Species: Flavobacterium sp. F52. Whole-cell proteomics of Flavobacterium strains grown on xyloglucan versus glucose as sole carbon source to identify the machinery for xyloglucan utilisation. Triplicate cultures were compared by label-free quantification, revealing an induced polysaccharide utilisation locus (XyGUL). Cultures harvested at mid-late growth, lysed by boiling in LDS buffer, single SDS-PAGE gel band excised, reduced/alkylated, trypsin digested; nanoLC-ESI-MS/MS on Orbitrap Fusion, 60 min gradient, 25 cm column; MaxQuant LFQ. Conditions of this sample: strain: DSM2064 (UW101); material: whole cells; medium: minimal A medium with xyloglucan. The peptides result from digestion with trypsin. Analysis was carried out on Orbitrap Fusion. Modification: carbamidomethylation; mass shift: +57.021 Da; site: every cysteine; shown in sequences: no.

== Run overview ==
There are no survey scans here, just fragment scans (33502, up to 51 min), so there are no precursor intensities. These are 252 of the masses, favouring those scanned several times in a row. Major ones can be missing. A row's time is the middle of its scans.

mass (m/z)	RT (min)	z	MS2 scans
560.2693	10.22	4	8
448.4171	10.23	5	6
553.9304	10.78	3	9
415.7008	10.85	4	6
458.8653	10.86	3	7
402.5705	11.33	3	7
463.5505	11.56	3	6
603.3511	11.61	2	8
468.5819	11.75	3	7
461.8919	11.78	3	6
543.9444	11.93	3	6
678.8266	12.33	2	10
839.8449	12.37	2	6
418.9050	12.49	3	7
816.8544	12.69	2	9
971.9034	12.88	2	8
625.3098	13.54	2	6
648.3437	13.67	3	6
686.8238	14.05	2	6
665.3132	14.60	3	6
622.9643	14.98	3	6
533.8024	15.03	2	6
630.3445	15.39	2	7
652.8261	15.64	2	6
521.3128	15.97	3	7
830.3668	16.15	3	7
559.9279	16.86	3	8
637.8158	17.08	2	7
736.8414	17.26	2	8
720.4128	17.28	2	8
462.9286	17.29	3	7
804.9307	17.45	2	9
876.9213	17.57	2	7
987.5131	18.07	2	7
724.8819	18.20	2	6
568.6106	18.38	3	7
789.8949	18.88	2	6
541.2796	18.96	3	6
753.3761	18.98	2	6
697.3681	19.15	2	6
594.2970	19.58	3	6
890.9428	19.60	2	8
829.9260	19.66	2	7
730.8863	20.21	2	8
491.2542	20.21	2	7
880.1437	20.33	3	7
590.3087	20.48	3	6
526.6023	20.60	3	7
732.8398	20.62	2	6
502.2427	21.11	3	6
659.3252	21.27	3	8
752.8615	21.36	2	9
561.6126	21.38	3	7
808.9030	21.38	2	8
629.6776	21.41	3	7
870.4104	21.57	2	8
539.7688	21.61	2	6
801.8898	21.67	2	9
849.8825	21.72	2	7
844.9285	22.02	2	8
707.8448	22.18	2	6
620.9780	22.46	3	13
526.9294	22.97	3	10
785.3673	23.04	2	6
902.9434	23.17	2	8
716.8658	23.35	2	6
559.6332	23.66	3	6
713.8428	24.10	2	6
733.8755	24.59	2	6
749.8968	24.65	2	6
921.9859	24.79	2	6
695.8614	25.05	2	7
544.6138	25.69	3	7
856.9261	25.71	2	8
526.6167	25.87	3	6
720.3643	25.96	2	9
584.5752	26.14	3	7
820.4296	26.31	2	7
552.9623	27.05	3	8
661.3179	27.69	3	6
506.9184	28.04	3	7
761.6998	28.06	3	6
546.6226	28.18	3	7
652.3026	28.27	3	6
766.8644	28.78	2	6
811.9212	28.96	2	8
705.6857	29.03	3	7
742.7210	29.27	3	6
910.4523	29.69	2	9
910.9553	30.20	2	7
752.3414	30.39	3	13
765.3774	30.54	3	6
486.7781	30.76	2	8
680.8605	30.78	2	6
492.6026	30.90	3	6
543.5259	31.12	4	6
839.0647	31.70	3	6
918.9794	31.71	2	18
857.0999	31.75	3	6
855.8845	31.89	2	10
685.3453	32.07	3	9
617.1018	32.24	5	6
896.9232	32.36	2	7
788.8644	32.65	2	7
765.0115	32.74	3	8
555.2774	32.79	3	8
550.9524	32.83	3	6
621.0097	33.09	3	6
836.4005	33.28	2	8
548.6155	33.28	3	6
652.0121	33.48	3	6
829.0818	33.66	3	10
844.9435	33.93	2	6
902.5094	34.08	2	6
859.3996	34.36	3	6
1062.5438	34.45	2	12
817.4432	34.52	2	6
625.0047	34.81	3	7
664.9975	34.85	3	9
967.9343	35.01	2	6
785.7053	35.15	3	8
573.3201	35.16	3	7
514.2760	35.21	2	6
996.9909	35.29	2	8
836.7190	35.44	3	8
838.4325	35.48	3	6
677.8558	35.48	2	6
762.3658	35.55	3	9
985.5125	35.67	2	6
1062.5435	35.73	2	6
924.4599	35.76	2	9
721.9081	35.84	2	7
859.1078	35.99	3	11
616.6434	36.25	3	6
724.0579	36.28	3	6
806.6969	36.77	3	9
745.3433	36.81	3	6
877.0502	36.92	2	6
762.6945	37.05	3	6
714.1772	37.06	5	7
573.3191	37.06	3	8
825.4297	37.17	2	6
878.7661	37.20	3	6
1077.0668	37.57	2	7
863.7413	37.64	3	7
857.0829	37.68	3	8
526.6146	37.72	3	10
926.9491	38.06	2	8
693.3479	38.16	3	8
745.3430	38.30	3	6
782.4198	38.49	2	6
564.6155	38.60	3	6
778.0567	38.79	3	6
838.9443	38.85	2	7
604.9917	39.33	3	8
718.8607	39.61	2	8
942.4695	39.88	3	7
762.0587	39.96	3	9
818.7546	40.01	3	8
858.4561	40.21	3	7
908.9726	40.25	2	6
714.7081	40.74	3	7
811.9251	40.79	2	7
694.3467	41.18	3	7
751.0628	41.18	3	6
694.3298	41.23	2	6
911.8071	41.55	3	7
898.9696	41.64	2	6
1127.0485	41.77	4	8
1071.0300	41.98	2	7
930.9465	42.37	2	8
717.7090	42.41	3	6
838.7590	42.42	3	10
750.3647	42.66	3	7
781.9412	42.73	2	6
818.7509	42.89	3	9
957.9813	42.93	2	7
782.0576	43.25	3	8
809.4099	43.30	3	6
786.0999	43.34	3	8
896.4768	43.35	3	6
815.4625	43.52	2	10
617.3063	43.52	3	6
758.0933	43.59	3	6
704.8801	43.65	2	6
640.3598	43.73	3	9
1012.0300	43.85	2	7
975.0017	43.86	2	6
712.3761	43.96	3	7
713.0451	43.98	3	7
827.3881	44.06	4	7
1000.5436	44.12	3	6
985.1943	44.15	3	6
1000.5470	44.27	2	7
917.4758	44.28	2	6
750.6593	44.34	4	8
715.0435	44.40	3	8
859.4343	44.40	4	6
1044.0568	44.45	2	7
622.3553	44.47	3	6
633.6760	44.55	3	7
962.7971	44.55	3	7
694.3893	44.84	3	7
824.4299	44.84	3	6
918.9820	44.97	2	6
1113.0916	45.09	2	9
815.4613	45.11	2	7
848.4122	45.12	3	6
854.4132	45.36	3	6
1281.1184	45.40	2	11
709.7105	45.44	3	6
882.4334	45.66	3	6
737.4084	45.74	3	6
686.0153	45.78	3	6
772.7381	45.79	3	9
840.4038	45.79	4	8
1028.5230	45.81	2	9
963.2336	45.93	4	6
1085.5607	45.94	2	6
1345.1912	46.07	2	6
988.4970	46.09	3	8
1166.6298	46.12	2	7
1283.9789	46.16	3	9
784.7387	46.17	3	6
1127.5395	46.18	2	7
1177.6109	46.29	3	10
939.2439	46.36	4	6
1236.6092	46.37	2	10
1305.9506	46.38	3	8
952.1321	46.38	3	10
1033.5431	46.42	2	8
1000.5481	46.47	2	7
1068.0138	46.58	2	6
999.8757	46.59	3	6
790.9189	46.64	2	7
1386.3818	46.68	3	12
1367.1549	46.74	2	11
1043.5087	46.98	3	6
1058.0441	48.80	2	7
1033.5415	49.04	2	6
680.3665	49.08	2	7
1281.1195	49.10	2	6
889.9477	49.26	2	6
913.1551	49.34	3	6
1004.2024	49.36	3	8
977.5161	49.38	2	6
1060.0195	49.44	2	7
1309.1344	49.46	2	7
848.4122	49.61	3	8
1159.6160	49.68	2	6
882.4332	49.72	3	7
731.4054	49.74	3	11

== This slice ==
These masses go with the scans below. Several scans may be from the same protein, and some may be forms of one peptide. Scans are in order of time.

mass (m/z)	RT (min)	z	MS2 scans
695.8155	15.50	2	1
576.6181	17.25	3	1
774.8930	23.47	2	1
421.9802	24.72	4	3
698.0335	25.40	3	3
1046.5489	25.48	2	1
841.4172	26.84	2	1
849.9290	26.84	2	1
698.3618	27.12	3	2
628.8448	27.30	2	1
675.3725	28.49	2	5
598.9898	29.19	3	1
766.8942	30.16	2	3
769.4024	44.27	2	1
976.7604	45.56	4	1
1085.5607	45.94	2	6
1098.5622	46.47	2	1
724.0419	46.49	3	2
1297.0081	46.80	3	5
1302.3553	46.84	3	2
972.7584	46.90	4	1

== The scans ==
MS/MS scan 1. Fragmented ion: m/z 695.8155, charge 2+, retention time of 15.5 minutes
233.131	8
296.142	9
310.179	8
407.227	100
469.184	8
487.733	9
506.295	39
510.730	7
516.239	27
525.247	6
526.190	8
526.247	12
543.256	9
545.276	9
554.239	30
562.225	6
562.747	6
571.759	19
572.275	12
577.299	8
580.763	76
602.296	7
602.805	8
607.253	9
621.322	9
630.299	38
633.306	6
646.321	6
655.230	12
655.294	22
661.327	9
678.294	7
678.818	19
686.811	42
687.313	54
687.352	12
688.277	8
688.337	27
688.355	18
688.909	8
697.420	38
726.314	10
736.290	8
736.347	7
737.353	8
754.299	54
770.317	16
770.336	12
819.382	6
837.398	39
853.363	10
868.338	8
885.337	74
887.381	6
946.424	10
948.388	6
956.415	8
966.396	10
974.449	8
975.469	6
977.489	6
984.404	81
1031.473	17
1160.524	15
Marked peaks: y2 +YK = 310.179 | y3 +P = 407.227 | y4 +V = 506.295 | y5 +D = 621.322 | y6 +D = 736.347 | y7 +T = 837.398 | y8 +H = 974.449 | y8^2 = 487.733 | y9 +G = 1031.473 | y9^2 = 516.239 | y10 +E = 1160.524 | y10^2 = 580.763 | y11^2 +V = 630.299 | b5 = 554.239 | b6 +T = 655.294 | b7 +D = 770.317 | b8 +D = 885.337 | b9 +V = 984.404 | y7-H2O = 819.382 | y10-H2O^2 = 571.759 | b9-H2O = 966.396 | a9 = 956.415 | p-H2O^2 = 686.811 | p-NH3^2 = 687.313
Best hit: MVEGHTDDVPYK
Est. probability: 99%
Other contenders: none found

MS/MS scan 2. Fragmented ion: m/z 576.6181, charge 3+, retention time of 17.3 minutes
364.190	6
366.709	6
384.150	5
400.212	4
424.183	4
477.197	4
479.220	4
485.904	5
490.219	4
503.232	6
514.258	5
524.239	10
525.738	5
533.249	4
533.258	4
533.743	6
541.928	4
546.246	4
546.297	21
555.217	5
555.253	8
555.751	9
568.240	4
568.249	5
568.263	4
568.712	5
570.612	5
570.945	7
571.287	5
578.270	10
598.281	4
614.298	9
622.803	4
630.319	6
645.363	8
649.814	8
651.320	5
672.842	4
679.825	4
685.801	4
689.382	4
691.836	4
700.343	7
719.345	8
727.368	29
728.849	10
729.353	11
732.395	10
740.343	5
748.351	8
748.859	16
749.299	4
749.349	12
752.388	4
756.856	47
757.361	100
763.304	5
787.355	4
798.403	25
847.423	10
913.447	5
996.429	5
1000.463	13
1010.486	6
Marked peaks: y4 = 546.297 | y5 +V = 645.363 | y6 +S = 732.395 | y6^2 = 366.709 | y7 +D = 847.423 | y8 +Y = 1010.486 | y10^2 +SF = 622.803 | y11^2 +N = 679.825 | y13^2 +GP = 756.856 | b6 = 571.287 | b9 +FYD = 996.429 | y12-H2O^2 = 719.345 | y13-NH3^2 = 748.351 | b7-H2O = 700.343 | b9-NH3^2 = 490.219 | p-H2O^3 = 570.612 | p-NH3^3 = 570.945
Best hit: SKGPNSFYDSVENRK
Est. probability: 98%
Other contenders: none found
Further peaks fit a co-eluting peptide: TIGGTANLSDAPPRDDK (3+, m/z 576.62): y5 = 630.319 | y6 = 727.368 | y7 = 798.403 | y9 = 1000.463

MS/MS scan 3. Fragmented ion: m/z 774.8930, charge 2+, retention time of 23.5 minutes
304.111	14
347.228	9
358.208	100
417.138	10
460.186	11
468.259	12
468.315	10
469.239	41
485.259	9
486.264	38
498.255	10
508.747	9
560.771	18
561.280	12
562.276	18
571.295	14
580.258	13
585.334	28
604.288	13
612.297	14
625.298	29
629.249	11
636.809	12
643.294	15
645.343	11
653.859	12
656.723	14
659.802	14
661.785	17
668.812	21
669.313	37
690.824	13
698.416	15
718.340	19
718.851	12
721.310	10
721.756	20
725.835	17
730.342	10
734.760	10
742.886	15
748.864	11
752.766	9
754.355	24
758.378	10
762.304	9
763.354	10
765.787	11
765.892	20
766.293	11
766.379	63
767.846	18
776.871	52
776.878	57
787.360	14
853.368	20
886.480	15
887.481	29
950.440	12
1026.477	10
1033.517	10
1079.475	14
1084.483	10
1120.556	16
Marked peaks: y3 +PNK = 358.208 | y4 +Q = 486.264 | y5 +V = 585.334 | y6 +I = 698.416 | y8 +GM = 886.480 | y9 +M[Oxidation] = 1033.517 | y10 +S = 1120.556 | y10^2 = 560.771 | y11^2 +E = 625.298 | y12^2 +S = 668.812 | y13^2 +V = 718.340 | y4-H2O = 468.259 | y4-NH3 = 469.239 | y9-NH3^2 = 508.747 | y12-H2O^2 = 659.802 | b5-H2O = 498.255 | b8-CH4SO = 787.360 | p-CH4SO^2 = 742.886 | p-H2O^2 = 765.892 | p-NH3^2 = 766.379 | internal-SES = 304.111
Best hit: LVSESM[Oxidation]GMIVQPNK
Est. probability: 98%
Other contenders: none found
From: 2-isopropylmalate synthase (SAMN02927916_2037, A0ABY0LNF0, Flavobacterium anhuiense)

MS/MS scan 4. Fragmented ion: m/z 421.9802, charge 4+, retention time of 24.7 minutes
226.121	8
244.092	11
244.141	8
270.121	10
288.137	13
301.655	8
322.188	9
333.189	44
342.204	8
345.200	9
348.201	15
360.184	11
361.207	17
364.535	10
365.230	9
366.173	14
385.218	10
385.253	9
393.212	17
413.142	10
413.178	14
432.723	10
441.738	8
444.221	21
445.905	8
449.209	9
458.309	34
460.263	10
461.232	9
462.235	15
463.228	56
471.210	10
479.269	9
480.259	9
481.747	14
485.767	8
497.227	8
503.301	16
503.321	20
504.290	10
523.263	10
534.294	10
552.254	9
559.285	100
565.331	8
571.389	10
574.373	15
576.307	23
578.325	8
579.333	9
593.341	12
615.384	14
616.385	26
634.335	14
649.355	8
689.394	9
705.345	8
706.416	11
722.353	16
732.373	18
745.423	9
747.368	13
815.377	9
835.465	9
Marked peaks: y2 +WK = 333.189 | y3 +E = 462.235 | y4 +P = 559.285 | y5 +Y = 722.353 | b3 +KVH = 365.230 | b4 +D = 480.259 | b5 +L = 593.341 | b6 +L = 706.416 | b7 +E = 835.465 | y3-H2O = 444.221 | b3-NH3 = 348.201 | b4-NH3 = 463.228 | b5-NH3 = 576.307 | b6-NH3 = 689.394 | b6-NH3^2 = 345.200 | internal-DLL = 342.204 | internal-LEKY = 534.294
Best hit: KVHDLLEKYPEWK
Est. probability: 99%
Other contenders: none found

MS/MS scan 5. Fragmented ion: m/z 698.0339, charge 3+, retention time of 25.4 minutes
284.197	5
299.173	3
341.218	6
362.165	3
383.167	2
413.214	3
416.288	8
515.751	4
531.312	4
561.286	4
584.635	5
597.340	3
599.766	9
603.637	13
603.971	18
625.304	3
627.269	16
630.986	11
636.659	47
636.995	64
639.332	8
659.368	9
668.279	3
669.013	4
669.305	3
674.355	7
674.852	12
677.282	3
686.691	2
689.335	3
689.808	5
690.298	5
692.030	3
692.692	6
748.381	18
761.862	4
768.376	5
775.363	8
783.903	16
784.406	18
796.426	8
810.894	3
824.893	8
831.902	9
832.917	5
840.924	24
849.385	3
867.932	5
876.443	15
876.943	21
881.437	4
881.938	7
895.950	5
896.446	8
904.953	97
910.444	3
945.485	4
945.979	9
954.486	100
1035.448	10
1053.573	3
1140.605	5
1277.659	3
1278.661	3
Marked peaks: y4 = 416.288 | y5 +D = 531.312 | y6 +Q = 659.368 | y7 +H = 796.426 | y10 +SGI = 1053.573 | y11 +S = 1140.605 | y12 +H = 1277.659 | y12^2 = 639.332 | y13^2 +A = 674.852 | y14^2 +F = 748.381 | y15^2 +A = 783.903 | y16^2 +N = 840.924 | y17^2 +A = 876.443 | y18^2 +G = 904.953 | y18^3 = 603.637 | y19^2 +V = 954.486 | y19^3 = 636.659 | y20^3 +I = 674.355 | b3 +AIV = 284.197 | b4 +G = 341.218 | b7 +ANA = 597.340 | y17-NH3^2 = 867.932 | y18-H2O^2 = 895.950 | y18-NH3^2 = 896.446 | y19-H2O^2 = 945.485 | y19-NH3^2 = 945.979 | b14-H2O = 1278.661 | p-H2O^3 = 692.030 | internal-AHSS = 383.167 | y18^3+i = 603.971 | y19^3+i = 636.995 | y15^2+i = 784.406 | y17^2+i = 876.943
Best hit: AIVGANAFAHSSGIHQDGVIK
Est. probability: 99%
Other contenders: none found
From: 2-isopropylmalate synthase (SAMN02927916_2037, A0ABY0LNF0, Flavobacterium anhuiense)

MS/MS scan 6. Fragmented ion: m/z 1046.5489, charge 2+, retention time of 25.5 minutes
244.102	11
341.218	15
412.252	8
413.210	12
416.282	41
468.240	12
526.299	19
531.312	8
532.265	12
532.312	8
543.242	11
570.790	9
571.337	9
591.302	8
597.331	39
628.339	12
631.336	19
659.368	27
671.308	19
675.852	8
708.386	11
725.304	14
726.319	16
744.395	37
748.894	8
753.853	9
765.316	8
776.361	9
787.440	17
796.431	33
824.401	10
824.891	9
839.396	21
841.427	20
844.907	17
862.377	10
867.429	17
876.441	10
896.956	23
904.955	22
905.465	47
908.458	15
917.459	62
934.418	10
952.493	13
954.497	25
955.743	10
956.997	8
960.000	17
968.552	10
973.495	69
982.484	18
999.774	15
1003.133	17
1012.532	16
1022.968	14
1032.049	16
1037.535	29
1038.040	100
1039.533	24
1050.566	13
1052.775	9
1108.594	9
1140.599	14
Same neutral mass as scan 5, in a different charge state and at about the same time. Recurring here: scan 5's y4, y5, y6, y7, y11, y17^2, y18^2 and y19^2.
Marked peaks: y4 = 416.282 | y5 +D = 531.312 | y6 +Q = 659.368 | y7 +H = 796.431 | y11 = 1140.599 | y17^2 = 876.441 | y18^2 +G = 904.955 | y19^2 +V = 954.497 | b4 = 341.218 | b5 +A = 412.252 | b6 +N = 526.299 | b7 +A = 597.331 | b8 +F = 744.395 | b10 +AH = 952.493 | b11 +S = 1039.533 | b18^2 = 867.429 | b20^2 +VI = 973.495 | b10-NH3^2 = 468.240 | b19-NH3^2 = 908.458 | p-H2O^2 = 1037.535 | p-NH3^2 = 1038.040 | y18^2+i = 905.465
Best hit: AIVGANAFAHSSGIHQDGVIK
Est. probability: 99%
Other contenders: none found
From: 2-isopropylmalate synthase (SAMN02927916_2037, A0ABY0LNF0, Flavobacterium anhuiense)

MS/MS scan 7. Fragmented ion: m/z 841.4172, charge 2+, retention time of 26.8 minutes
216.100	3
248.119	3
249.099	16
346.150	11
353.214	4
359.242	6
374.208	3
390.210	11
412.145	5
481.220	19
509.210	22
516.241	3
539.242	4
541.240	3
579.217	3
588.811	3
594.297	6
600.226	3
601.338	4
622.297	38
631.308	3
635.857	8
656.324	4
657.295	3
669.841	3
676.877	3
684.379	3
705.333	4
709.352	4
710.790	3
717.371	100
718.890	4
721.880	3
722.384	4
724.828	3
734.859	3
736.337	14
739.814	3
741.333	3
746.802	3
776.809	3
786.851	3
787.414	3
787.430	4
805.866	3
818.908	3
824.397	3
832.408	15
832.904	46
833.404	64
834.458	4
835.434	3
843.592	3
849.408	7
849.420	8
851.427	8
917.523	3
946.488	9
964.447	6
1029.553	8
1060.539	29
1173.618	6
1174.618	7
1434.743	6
Marked peaks: y3 +NTR = 390.210 | y7 = 833.404 | y8 +L = 946.488 | y9 +N = 1060.539 | y10 +L = 1173.618 | y12^2 +PY = 717.371 | b2 +[Gln->pyro-Glu]-QH = 249.099 | b3 +P = 346.150 | b4 +Y = 509.210 | b5 +L = 622.297 | b6 +N = 736.337 | b7 +L = 849.420 | b8 +D = 964.447 | a4 = 481.220 | a5 = 594.297 | p-H2O^2 = 832.408 | p-NH3^2 = 832.904 | internal-PYL = 374.208 | y10+i = 1174.618
Best hit: [Gln->pyro-Glu]-QHPYLNLDTNINTR
Est. probability: 99%
Other contenders: none found
From: 2-isopropylmalate synthase (SAMN02927916_2037, A0ABY0LNF0, Flavobacterium anhuiense)

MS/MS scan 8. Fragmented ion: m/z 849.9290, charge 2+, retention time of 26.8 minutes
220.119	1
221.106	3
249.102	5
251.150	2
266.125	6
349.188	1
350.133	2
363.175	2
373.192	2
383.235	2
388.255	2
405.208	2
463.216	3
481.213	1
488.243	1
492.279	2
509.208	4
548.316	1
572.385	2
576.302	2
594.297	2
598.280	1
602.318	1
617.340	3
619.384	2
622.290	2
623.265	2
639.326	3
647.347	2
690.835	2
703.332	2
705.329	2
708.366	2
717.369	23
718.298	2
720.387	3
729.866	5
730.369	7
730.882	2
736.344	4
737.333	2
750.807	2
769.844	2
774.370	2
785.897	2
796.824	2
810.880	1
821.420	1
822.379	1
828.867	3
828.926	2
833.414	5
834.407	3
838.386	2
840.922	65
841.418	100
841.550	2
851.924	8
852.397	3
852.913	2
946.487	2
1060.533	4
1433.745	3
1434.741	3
Against scan 7, this peptide measures about 17.02 Da heavier. Shared peaks include that scan's y7, y8, y9 and y12^2. Shifted by that mass: scan 7's b2 to 266.125, b3 to 363.175, b5 to 639.326.
Marked peaks: y5 = 617.340 | y7 +DT = 833.414 | y8 +L = 946.487 | y9 +N = 1060.533 | y12 +PYL = 1433.745 | y12^2 = 717.369 | y13^2 +H = 785.897 | b2 +QH = 266.125 | b3 +P = 363.175 | b5 +YL = 639.326 | y12-H2O^2 = 708.366 | b2-NH3 = 249.102 | b4-NH3 = 509.208 | b5-NH3 = 622.290 | b6-NH3 = 736.344 | p-H2O^2 = 840.922 | p-NH3^2 = 841.418 | y12+i = 1434.741
Best hit: QHPYLNLDTNINTR
Est. probability: 99%
Other contenders: none found
From: 2-isopropylmalate synthase (SAMN02927916_2037, A0ABY0LNF0, Flavobacterium anhuiense)

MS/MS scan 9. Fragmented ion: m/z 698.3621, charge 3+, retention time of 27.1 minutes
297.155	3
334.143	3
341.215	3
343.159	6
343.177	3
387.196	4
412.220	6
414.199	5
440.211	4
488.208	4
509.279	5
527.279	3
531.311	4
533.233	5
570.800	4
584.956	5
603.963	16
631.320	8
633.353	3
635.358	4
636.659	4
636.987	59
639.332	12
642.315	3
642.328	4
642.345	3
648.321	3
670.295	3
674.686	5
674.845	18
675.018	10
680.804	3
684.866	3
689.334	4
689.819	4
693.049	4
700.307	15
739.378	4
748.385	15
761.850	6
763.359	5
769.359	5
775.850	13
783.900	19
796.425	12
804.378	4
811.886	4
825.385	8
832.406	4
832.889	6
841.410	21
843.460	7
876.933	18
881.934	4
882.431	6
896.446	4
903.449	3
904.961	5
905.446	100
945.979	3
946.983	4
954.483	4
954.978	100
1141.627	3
Against scan 6, this peptide measures about 0.98 Da heavier. Shared peaks include that scan's b4, y5 and y7. Moved by the same mass, divided by the ion's charge: scan 6's b6 to 527.279, y17^2 to 876.933, y18^2 to 905.446, y19^2 to 954.978.
Marked peaks: y5 = 531.311 | y7 +HQ = 796.425 | y11^2 = 570.800 | y12^2 +H = 639.332 | y13^2 +A = 674.845 | y14^2 +F = 748.385 | y15^2 +A = 783.900 | y16^2 +N[Deamidated] = 841.410 | y17^2 +A = 876.933 | y18^2 +G = 905.446 | y18^3 = 603.963 | y19^2 +V = 954.978 | y19^3 = 636.987 | b4 = 341.215 | b6 +AN[Deamidated] = 527.279 | y6-NH3 = 642.345 | y14-H2O^2 = 739.378 | y16-H2O^2 = 832.406 | y16-NH3^2 = 832.889 | y18-H2O^2 = 896.446 | y19-H2O^2 = 945.979 | internal-VGAN[Deamidated] = 343.159
Best hit: AIVGAN[Deamidated]AFAHSSGIHQDGVIK
Est. probability: 99%
Other contenders: none found
From: 2-isopropylmalate synthase (SAMN02927916_2037, A0ABY0LNF0, Flavobacterium anhuiense)

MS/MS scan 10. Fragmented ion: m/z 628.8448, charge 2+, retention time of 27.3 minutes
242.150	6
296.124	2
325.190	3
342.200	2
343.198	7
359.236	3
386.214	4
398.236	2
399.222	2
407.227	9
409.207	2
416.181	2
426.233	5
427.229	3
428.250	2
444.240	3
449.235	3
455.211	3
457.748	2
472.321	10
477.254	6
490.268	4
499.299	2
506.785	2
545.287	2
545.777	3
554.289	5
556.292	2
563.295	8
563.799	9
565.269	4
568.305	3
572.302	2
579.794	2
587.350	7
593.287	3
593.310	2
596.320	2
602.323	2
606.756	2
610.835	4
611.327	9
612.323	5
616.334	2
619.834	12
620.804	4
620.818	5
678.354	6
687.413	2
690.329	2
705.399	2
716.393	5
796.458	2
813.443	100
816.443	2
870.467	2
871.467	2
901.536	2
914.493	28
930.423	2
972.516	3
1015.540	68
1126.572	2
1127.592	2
Marked peaks: y3 +IAR = 359.236 | y4 +I = 472.321 | y5 +D = 587.350 | y6 +E = 716.393 | y7 +P = 813.443 | y7^2 = 407.227 | y8 +T = 914.493 | y8^2 = 457.748 | y9 +T = 1015.540 | y10^2 +Q = 572.302 | b2 +LQ = 242.150 | b3 +T = 343.198 | b4 +T = 444.240 | y8-NH3^2 = 449.235 | y10-NH3 = 1126.572 | y10-H2O^2 = 563.295 | b3-H2O = 325.190 | b4-H2O = 426.233 | p-H2O^2 = 619.834 | internal-DII = 342.200 | internal-PEDI = 455.211 | y10-H2O^2+i = 563.799
Best hit: LQTTPEDIIAR
Est. probability: 99%
Other contenders: none found
From: 2-isopropylmalate synthase (SAMN02927916_2037, A0ABY0LNF0, Flavobacterium anhuiense)

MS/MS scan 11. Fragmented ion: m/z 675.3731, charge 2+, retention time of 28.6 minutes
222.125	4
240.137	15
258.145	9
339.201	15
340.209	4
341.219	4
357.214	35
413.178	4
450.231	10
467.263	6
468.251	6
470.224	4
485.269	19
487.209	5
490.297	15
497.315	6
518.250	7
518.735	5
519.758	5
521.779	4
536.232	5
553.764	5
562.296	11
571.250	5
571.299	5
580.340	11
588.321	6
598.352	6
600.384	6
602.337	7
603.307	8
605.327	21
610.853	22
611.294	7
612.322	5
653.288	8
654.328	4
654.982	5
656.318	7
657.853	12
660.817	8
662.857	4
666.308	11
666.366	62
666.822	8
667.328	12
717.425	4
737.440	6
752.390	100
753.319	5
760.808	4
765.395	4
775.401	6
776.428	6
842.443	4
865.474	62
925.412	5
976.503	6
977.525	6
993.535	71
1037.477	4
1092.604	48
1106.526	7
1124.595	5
Marked peaks: y4 = 490.297 | y5 +D = 605.327 | y6 +F = 752.390 | y7 +I = 865.474 | y8 +Q = 993.535 | y9 +V = 1092.604 | y10^2 +K = 610.853 | b2 +EK = 258.145 | b3 +V = 357.214 | b4 +Q = 485.269 | b5 +I = 598.352 | b10^2 = 588.321 | y8-NH3 = 976.503 | y10-NH3^2 = 602.337 | b2-H2O = 240.137 | b3-H2O = 339.201 | b4-H2O = 467.263 | b4-NH3 = 468.251 | b5-H2O = 580.340 | b7-H2O = 842.443 | p-H2O^2 = 666.366 | internal-VQI = 341.219
Best hit: EKVQIFDTTLR
Est. probability: 99%
Other contenders: none found
From: 2-isopropylmalate synthase (SAMN02927916_2037, A0ABY0LNF0, Flavobacterium anhuiense)

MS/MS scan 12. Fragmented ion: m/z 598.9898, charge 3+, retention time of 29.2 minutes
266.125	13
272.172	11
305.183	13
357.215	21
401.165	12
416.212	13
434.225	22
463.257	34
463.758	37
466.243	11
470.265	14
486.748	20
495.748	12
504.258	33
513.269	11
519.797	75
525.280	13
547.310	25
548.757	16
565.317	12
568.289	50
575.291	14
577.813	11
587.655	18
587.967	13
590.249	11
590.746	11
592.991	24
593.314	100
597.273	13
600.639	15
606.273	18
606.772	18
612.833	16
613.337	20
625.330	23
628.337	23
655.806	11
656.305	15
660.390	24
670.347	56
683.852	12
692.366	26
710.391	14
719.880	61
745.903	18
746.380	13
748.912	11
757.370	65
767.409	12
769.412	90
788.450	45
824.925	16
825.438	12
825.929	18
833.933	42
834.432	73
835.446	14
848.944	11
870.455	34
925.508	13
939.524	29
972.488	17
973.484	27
Marked peaks: y3 +ASK = 305.183 | y4 +E = 434.225 | y5 +I = 547.310 | y6 +I = 660.390 | y7 +Q = 788.450 | y8 +H = 925.508 | y8^2 = 463.257 | y9^2 +I = 519.797 | y11^2 +AD = 612.833 | y12^2 +D = 670.347 | y13^2 +V = 719.880 | y14^2 +V = 769.412 | y15^2 +E = 833.933 | b3 +KEV = 357.215 | b7 = 757.370 | b8 +I = 870.455 | b9^2 +H = 504.258 | b10^2 +Q = 568.289 | b13^2 +IIE = 745.903 | b15^2 +AS = 824.925 | y4-H2O = 416.212 | b9-NH3^2 = 495.748 | p-H2O^3 = 592.991 | p-NH3^3 = 593.314 | internal-HQ = 266.125 | internal-VDAD = 401.165 | y8^2+i = 463.758 | y11^2+i = 613.337 | y15^2+i = 834.432
Best hit: KEVVDADIHQIIEASK
Est. probability: 99%
Other contenders: none found
From: 2-isopropylmalate synthase (SAMN02927916_2037, A0ABY0LNF0, Flavobacterium anhuiense)

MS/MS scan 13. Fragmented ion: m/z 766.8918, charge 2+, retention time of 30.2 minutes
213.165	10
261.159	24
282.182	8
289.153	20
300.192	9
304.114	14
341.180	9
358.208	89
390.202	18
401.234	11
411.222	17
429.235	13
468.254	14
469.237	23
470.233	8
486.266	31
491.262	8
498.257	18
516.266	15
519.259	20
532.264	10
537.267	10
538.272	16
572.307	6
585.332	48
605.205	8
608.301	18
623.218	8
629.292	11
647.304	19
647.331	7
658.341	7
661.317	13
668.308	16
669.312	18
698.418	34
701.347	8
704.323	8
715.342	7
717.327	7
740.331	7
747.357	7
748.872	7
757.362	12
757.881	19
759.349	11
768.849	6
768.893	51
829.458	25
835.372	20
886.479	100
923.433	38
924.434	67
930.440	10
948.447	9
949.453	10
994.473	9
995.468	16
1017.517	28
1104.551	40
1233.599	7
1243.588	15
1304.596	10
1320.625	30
Relative to scan 3, the neutral mass is about 16.00 Da lighter. Recurring here: scan 3's y3, y4, y5, y6 and y8. Shifted by that mass: that scan's y9 to 1017.517, y10 to 1104.551.
Marked peaks: y2 +NK = 261.159 | y3 +P = 358.208 | y4 +Q = 486.266 | y5 +V = 585.332 | y6 +I = 698.418 | y7 +M = 829.458 | y8 +G = 886.479 | y9 +M = 1017.517 | y10 +S = 1104.551 | y11 +E = 1233.599 | y12 +S = 1320.625 | b3 +LVS = 300.192 | b4 +E = 429.235 | b5 +S = 516.266 | b6 +M = 647.304 | b7 +G = 704.323 | b8 +M = 835.372 | b9 +I = 948.447 | y3-NH3 = 341.180 | y4-H2O = 468.254 | y4-NH3 = 469.237 | y11-H2O^2 = 608.301 | y13-H2O^2 = 701.347 | b3-H2O = 282.182 | b4-H2O = 411.222 | b5-H2O = 498.257 | b6-H2O = 629.292 | b9-H2O = 930.440 | p-H2O^2 = 757.881 | internal-SES = 304.114 | b9+i = 949.453
Best hit: LVSESMGMIVQPNK
Est. probability: 99%
Other contenders: none found
From: 2-isopropylmalate synthase (SAMN02927916_2037, A0ABY0LNF0, Flavobacterium anhuiense)

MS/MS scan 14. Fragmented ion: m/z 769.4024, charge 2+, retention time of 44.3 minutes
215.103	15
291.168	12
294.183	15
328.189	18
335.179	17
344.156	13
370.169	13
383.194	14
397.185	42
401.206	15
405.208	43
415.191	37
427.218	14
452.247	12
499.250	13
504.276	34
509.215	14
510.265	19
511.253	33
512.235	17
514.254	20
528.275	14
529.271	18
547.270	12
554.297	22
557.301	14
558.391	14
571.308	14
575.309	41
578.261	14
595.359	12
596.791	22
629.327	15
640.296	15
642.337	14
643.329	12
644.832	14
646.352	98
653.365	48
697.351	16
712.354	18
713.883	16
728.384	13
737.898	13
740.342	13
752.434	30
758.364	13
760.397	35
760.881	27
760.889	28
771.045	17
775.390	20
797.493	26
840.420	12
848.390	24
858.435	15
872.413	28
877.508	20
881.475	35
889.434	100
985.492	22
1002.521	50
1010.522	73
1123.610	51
Marked peaks: y2 +FK = 294.183 | y4 +M[Oxidation]I = 554.297 | y5 +V = 653.365 | y6 +V = 752.434 | y7 +E = 881.475 | y8 +E = 1010.522 | y9 +L = 1123.610 | b4 = 344.156 | b5 +A = 415.191 | b6 +L = 528.275 | b5-H2O = 397.185 | b6-H2O = 510.265 | b6-NH3 = 511.253 | b7-NH3 = 640.296 | p-H2O^2 = 760.397 | p-NH3^2 = 760.889
Best hit: AGNTALEEVVM[Oxidation]IFK
Est. probability: 99%
Other contenders: none found
From: 2-isopropylmalate synthase (SAMN02927916_2037, A0ABY0LNF0, Flavobacterium anhuiense)
Further peaks fit a co-eluting peptide: VDLLDATEYATILNEAAVNSGK (3+, m/z 769.72): b2 = 215.103 | y4 = 405.208 | y5 = 504.276 | y6 = 575.309 | y7 = 646.352 | y8 = 775.390 | y9 = 889.434 | y10 = 1002.521

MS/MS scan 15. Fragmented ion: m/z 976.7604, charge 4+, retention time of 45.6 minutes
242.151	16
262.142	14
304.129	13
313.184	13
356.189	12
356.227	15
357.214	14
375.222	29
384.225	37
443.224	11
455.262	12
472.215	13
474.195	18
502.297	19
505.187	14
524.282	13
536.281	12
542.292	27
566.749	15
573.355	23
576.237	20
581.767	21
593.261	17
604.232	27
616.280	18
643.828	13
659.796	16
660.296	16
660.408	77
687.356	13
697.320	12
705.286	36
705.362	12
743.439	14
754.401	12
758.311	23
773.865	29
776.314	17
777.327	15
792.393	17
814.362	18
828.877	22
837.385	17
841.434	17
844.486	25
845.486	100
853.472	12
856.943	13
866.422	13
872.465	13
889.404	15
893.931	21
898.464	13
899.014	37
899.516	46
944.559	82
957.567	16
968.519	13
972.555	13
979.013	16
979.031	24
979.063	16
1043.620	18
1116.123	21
Marked peaks: y6 = 660.408 | y8 +GQ = 845.486 | y9 +V = 944.559 | y10 +V = 1043.620 | y18^2 = 899.014 | y19^2 +F = 972.555 | y22^2 +ISS = 1116.123 | b5 = 604.232 | b6 +T = 705.286 | b7 +A = 776.314 | b8 +L = 889.404 | b7-H2O = 758.311 | internal-NLQ = 356.189 | internal-TALA = 357.214 | internal-SNLQ = 443.224 | y18^2+i = 899.516
Best hit: NENM[Oxidation]VTALADGVSNLQISSFPGTVTLNAVVGQPFGVLK
Est. probability: 90%
Other contenders: none found
Further peaks fit a co-eluting peptide: AAVAAASYSNYQAIVVLDK (2+, m/z 977.51): b3 = 242.151 | b4 = 313.184 | y3 = 375.222 | b5 = 384.225 | b6 = 455.262 | b7 = 542.292

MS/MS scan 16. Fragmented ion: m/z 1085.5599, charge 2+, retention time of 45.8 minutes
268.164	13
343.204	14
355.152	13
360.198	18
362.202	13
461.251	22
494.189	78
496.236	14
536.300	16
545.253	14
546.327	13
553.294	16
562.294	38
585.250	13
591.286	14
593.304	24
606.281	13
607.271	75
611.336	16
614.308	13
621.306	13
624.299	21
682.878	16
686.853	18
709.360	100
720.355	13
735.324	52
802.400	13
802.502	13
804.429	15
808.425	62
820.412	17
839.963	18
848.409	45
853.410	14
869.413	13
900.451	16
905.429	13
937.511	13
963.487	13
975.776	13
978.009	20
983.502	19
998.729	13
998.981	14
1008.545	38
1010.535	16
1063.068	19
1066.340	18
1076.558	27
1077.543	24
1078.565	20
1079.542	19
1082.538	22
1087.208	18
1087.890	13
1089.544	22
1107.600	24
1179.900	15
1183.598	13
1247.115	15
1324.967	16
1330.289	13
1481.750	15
Marked peaks: y3 +ANR = 360.198 | y4 +T = 461.251 | y5 +T = 562.294 | y6 +F = 709.360 | y7 +V = 808.425 | y9 +SL = 1008.545 | y10 +V = 1107.600 | y18^2 = 978.009 | b4 = 494.189 | b5 +I = 607.271 | b6 +Q = 735.324 | b7 +L = 848.409 | b8 +G = 905.429 | a7 = 820.412 | p-H2O^2 = 1076.558
Best hit: SQYDIQLGSAVSLVFTTANR
Est. probability: 99%
Other contenders: none found

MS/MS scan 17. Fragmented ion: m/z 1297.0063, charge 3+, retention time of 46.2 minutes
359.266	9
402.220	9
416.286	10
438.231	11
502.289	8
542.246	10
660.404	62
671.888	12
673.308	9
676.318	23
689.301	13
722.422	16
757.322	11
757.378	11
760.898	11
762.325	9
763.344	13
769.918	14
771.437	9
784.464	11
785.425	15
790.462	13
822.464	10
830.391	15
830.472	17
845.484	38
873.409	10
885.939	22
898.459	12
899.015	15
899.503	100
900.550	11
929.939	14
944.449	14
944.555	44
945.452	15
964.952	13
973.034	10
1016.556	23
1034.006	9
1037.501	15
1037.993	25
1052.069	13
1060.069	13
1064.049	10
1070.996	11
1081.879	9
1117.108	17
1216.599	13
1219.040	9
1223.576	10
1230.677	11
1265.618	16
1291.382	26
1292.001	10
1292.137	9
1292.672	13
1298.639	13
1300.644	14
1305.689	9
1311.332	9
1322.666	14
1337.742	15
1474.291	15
Against scan 15, this peptide measures about 15.02 Da lighter. Recurring here: scan 15's y6, y8 and y9.
Marked peaks: y3 +VLK = 359.266 | y4 +G = 416.286 | y6 +PF = 660.404 | y8 +GQ = 845.484 | y9 +V = 944.555 | y13^2 = 671.888 | y14^2 +T = 722.422 | y16^2 +TV = 822.464 | y18^2 +PG = 899.503 | y19^2 +F = 973.034 | y20^2 +S = 1016.556 | y21^2 +S = 1060.069 | y26^2 = 1337.742 | b6 = 689.301 | b8 +AL = 873.409 | b9 +A = 944.449 | y7-NH3 = 771.437 | b9+i = 945.452
Best hit: NENMVTALADGVSNLQISSFPGTVTLN[Deamidated]AVVGQPFGVLK
Est. probability: 80%
Other contenders: none found

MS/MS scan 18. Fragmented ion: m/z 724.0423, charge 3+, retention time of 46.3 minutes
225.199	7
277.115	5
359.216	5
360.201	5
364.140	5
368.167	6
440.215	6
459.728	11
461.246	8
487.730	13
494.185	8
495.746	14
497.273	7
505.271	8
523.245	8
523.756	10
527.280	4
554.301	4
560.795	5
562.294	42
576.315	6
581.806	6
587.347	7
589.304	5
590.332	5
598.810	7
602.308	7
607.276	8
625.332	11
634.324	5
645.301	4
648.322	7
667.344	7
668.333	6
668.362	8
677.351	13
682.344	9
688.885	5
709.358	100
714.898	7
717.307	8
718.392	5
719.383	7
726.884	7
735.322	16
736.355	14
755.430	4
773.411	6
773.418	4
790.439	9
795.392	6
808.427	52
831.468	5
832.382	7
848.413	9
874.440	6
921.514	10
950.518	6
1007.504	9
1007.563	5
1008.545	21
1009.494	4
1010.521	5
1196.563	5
The same neutral mass as scan 16, in a different charge state. The peaks in common include scan 16's b6, b7, y3, y4, y5, y6, y7 and y9.
Marked peaks: y3 +ANR = 360.201 | y4 +T = 461.246 | y5 +T = 562.294 | y6 +F = 709.358 | y7 +V = 808.427 | y8 +L = 921.514 | y9 +S = 1008.545 | y10^2 +V = 554.301 | y14^2 = 718.392 | b4 = 494.185 | b5 +I = 607.276 | b6 +Q = 735.322 | b7 +L = 848.413 | y15-H2O^2 = 773.418 | b6-H2O = 717.307
Best hit: SQYDIQLGSAVSLVFTTANR
Est. probability: 99%
Other contenders: none found

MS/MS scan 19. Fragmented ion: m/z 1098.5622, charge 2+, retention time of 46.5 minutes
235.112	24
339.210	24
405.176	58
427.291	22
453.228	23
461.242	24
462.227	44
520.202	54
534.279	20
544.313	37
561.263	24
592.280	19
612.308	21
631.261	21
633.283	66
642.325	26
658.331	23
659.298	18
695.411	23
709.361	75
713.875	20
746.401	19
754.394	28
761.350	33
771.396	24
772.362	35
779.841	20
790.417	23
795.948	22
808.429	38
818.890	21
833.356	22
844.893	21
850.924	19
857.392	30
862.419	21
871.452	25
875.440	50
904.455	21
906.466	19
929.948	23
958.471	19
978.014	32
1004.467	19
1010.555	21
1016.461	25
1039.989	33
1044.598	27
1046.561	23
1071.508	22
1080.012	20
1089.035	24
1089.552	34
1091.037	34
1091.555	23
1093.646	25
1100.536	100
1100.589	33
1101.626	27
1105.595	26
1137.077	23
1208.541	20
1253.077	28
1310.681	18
Marked peaks: y4 = 461.242 | y6 +FT = 709.361 | y7 +V = 808.429 | y18^2 = 978.014 | b3 +[Delta:H(2)C(2)]-SQY = 405.176 | b4 +D = 520.202 | b5 +I = 633.283 | b6 +Q = 761.350 | y7-H2O = 790.417 | b7-NH3 = 857.392 | b10-H2O = 1071.508 | p-H2O^2 = 1089.552
Best hit: [Delta:H(2)C(2)]-SQYDIQLGSAVSLVFTTANR
Est. probability: 40%
Other contenders: none found

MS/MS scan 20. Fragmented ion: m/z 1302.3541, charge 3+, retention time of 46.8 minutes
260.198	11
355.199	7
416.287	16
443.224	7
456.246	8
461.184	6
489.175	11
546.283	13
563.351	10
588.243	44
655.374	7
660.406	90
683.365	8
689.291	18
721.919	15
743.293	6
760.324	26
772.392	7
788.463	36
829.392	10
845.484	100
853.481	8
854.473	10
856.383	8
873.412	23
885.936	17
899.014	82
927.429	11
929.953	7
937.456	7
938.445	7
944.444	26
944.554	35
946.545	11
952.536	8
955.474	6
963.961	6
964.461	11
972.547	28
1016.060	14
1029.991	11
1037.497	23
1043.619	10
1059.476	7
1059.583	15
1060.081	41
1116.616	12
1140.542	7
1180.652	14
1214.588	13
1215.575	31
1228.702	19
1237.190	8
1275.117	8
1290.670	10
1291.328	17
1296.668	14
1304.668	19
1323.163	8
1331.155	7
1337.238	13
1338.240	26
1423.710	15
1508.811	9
Marked peaks: y2 +LK = 260.198 | y4 +GV = 416.287 | y5 +F = 563.351 | y6 +P = 660.406 | y7 +Q = 788.463 | y8 +G = 845.484 | y9 +V = 944.554 | y10 +V = 1043.619 | y12 +NA = 1228.702 | y14^2 +TL = 721.919 | b4 = 489.175 | b5 +V = 588.243 | b6 +T = 689.291 | b7 +A = 760.324 | b8 +L = 873.412 | b9 +A = 944.444 | b10 +D = 1059.476 | b12 +GV = 1215.575 | b7-NH3 = 743.293 | b8-NH3 = 856.383 | b9-NH3 = 927.429 | internal-SNLQ = 443.224
Best hit: NENMVTALADGVSNLQISSFP[Oxidation]GTVTLNAVVGQPFGVLK isolated at M+1
Est. probability: 90%
Other contenders: none found

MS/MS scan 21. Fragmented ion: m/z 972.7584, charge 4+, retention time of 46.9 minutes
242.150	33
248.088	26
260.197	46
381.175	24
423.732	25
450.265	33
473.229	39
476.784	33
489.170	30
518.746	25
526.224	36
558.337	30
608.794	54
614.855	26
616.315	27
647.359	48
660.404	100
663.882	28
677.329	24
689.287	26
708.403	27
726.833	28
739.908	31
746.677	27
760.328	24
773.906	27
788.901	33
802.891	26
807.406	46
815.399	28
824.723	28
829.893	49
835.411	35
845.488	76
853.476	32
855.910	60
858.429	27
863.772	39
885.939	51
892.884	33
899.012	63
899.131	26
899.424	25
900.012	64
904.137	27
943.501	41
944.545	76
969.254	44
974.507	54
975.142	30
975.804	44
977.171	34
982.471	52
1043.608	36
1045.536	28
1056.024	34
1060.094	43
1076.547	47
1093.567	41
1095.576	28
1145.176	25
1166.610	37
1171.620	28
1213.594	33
Against scan 15, the neutral mass is about 16.01 Da lighter. Shared peaks include that scan's y6, y8, y9, y10 and y18^2. Moved by the same mass: that scan's b6 to 689.287.
Marked peaks: y2 +LK = 260.197 | y6 = 660.404 | y8 +GQ = 845.488 | y9 +V = 944.545 | y10 +V = 1043.608 | y12^2 +NA = 614.855 | y18^2 = 899.012 | b4 = 489.170 | b6 +VT = 689.287 | b7 +A = 760.328 | y23-NH3^2 = 1171.620
Best hit: NENMVTALADGVSNLQISSFPGTVTLNAVVGQPFGVLK
Est. probability: 90%
Other contenders: none found

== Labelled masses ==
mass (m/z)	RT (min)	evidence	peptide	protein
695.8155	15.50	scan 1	MVEGHTDDVPYK	-
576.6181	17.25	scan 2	SKGPNSFYDSVENRK	-
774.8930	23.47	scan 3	LVSESM[Oxidation]GMIVQPNK	2-isopropylmalate synthase (A0ABY0LNF0)
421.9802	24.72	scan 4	KVHDLLEKYPEWK	-
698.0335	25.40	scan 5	AIVGANAFAHSSGIHQDGVIK	2-isopropylmalate synthase (A0ABY0LNF0)
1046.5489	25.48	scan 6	AIVGANAFAHSSGIHQDGVIK	2-isopropylmalate synthase (A0ABY0LNF0)
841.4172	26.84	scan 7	[Gln->pyro-Glu]-QHPYLNLDTNINTR	2-isopropylmalate synthase (A0ABY0LNF0)
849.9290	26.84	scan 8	QHPYLNLDTNINTR	2-isopropylmalate synthase (A0ABY0LNF0)
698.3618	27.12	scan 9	AIVGAN[Deamidated]AFAHSSGIHQDGVIK	2-isopropylmalate synthase (A0ABY0LNF0)
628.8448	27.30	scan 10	LQTTPEDIIAR	2-isopropylmalate synthase (A0ABY0LNF0)
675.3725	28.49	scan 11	EKVQIFDTTLR	2-isopropylmalate synthase (A0ABY0LNF0)
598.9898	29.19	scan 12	KEVVDADIHQIIEASK	2-isopropylmalate synthase (A0ABY0LNF0)
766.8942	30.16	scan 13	LVSESMGMIVQPNK	2-isopropylmalate synthase (A0ABY0LNF0)
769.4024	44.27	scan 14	AGNTALEEVVM[Oxidation]IFK	2-isopropylmalate synthase (A0ABY0LNF0)
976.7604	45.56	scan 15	NENM[Oxidation]VTALADGVSNLQISSFPGTVTLNAVVGQPFGVLK	-
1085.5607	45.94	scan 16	SQYDIQLGSAVSLVFTTANR	-
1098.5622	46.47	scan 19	[Delta:H(2)C(2)]-SQYDIQLGSAVSLVFTTANR (only a guess)	-
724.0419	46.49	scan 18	SQYDIQLGSAVSLVFTTANR	-
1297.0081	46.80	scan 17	NENMVTALADGVSNLQISSFPGTVTLN[Deamidated]AVVGQPFGVLK (uncertain)	-
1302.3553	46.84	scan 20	NENMVTALADGVSNLQISSFP[Oxidation]GTVTLNAVVGQPFGVLK isolated at M+1	-
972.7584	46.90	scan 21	NENMVTALADGVSNLQISSFPGTVTLNAVVGQPFGVLK	-

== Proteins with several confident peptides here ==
- Scans 3, 5, 6, 7, 8, 9, 10, 11, 12, 13 and 14: 7 peptides of 2-isopropylmalate synthase (SAMN02927916_2037, A0ABY0LNF0, Flavobacterium anhuiense). These scans cover residues 4-14, 112-122, 237-264, 272-306 and 368-383 of its 391 residues.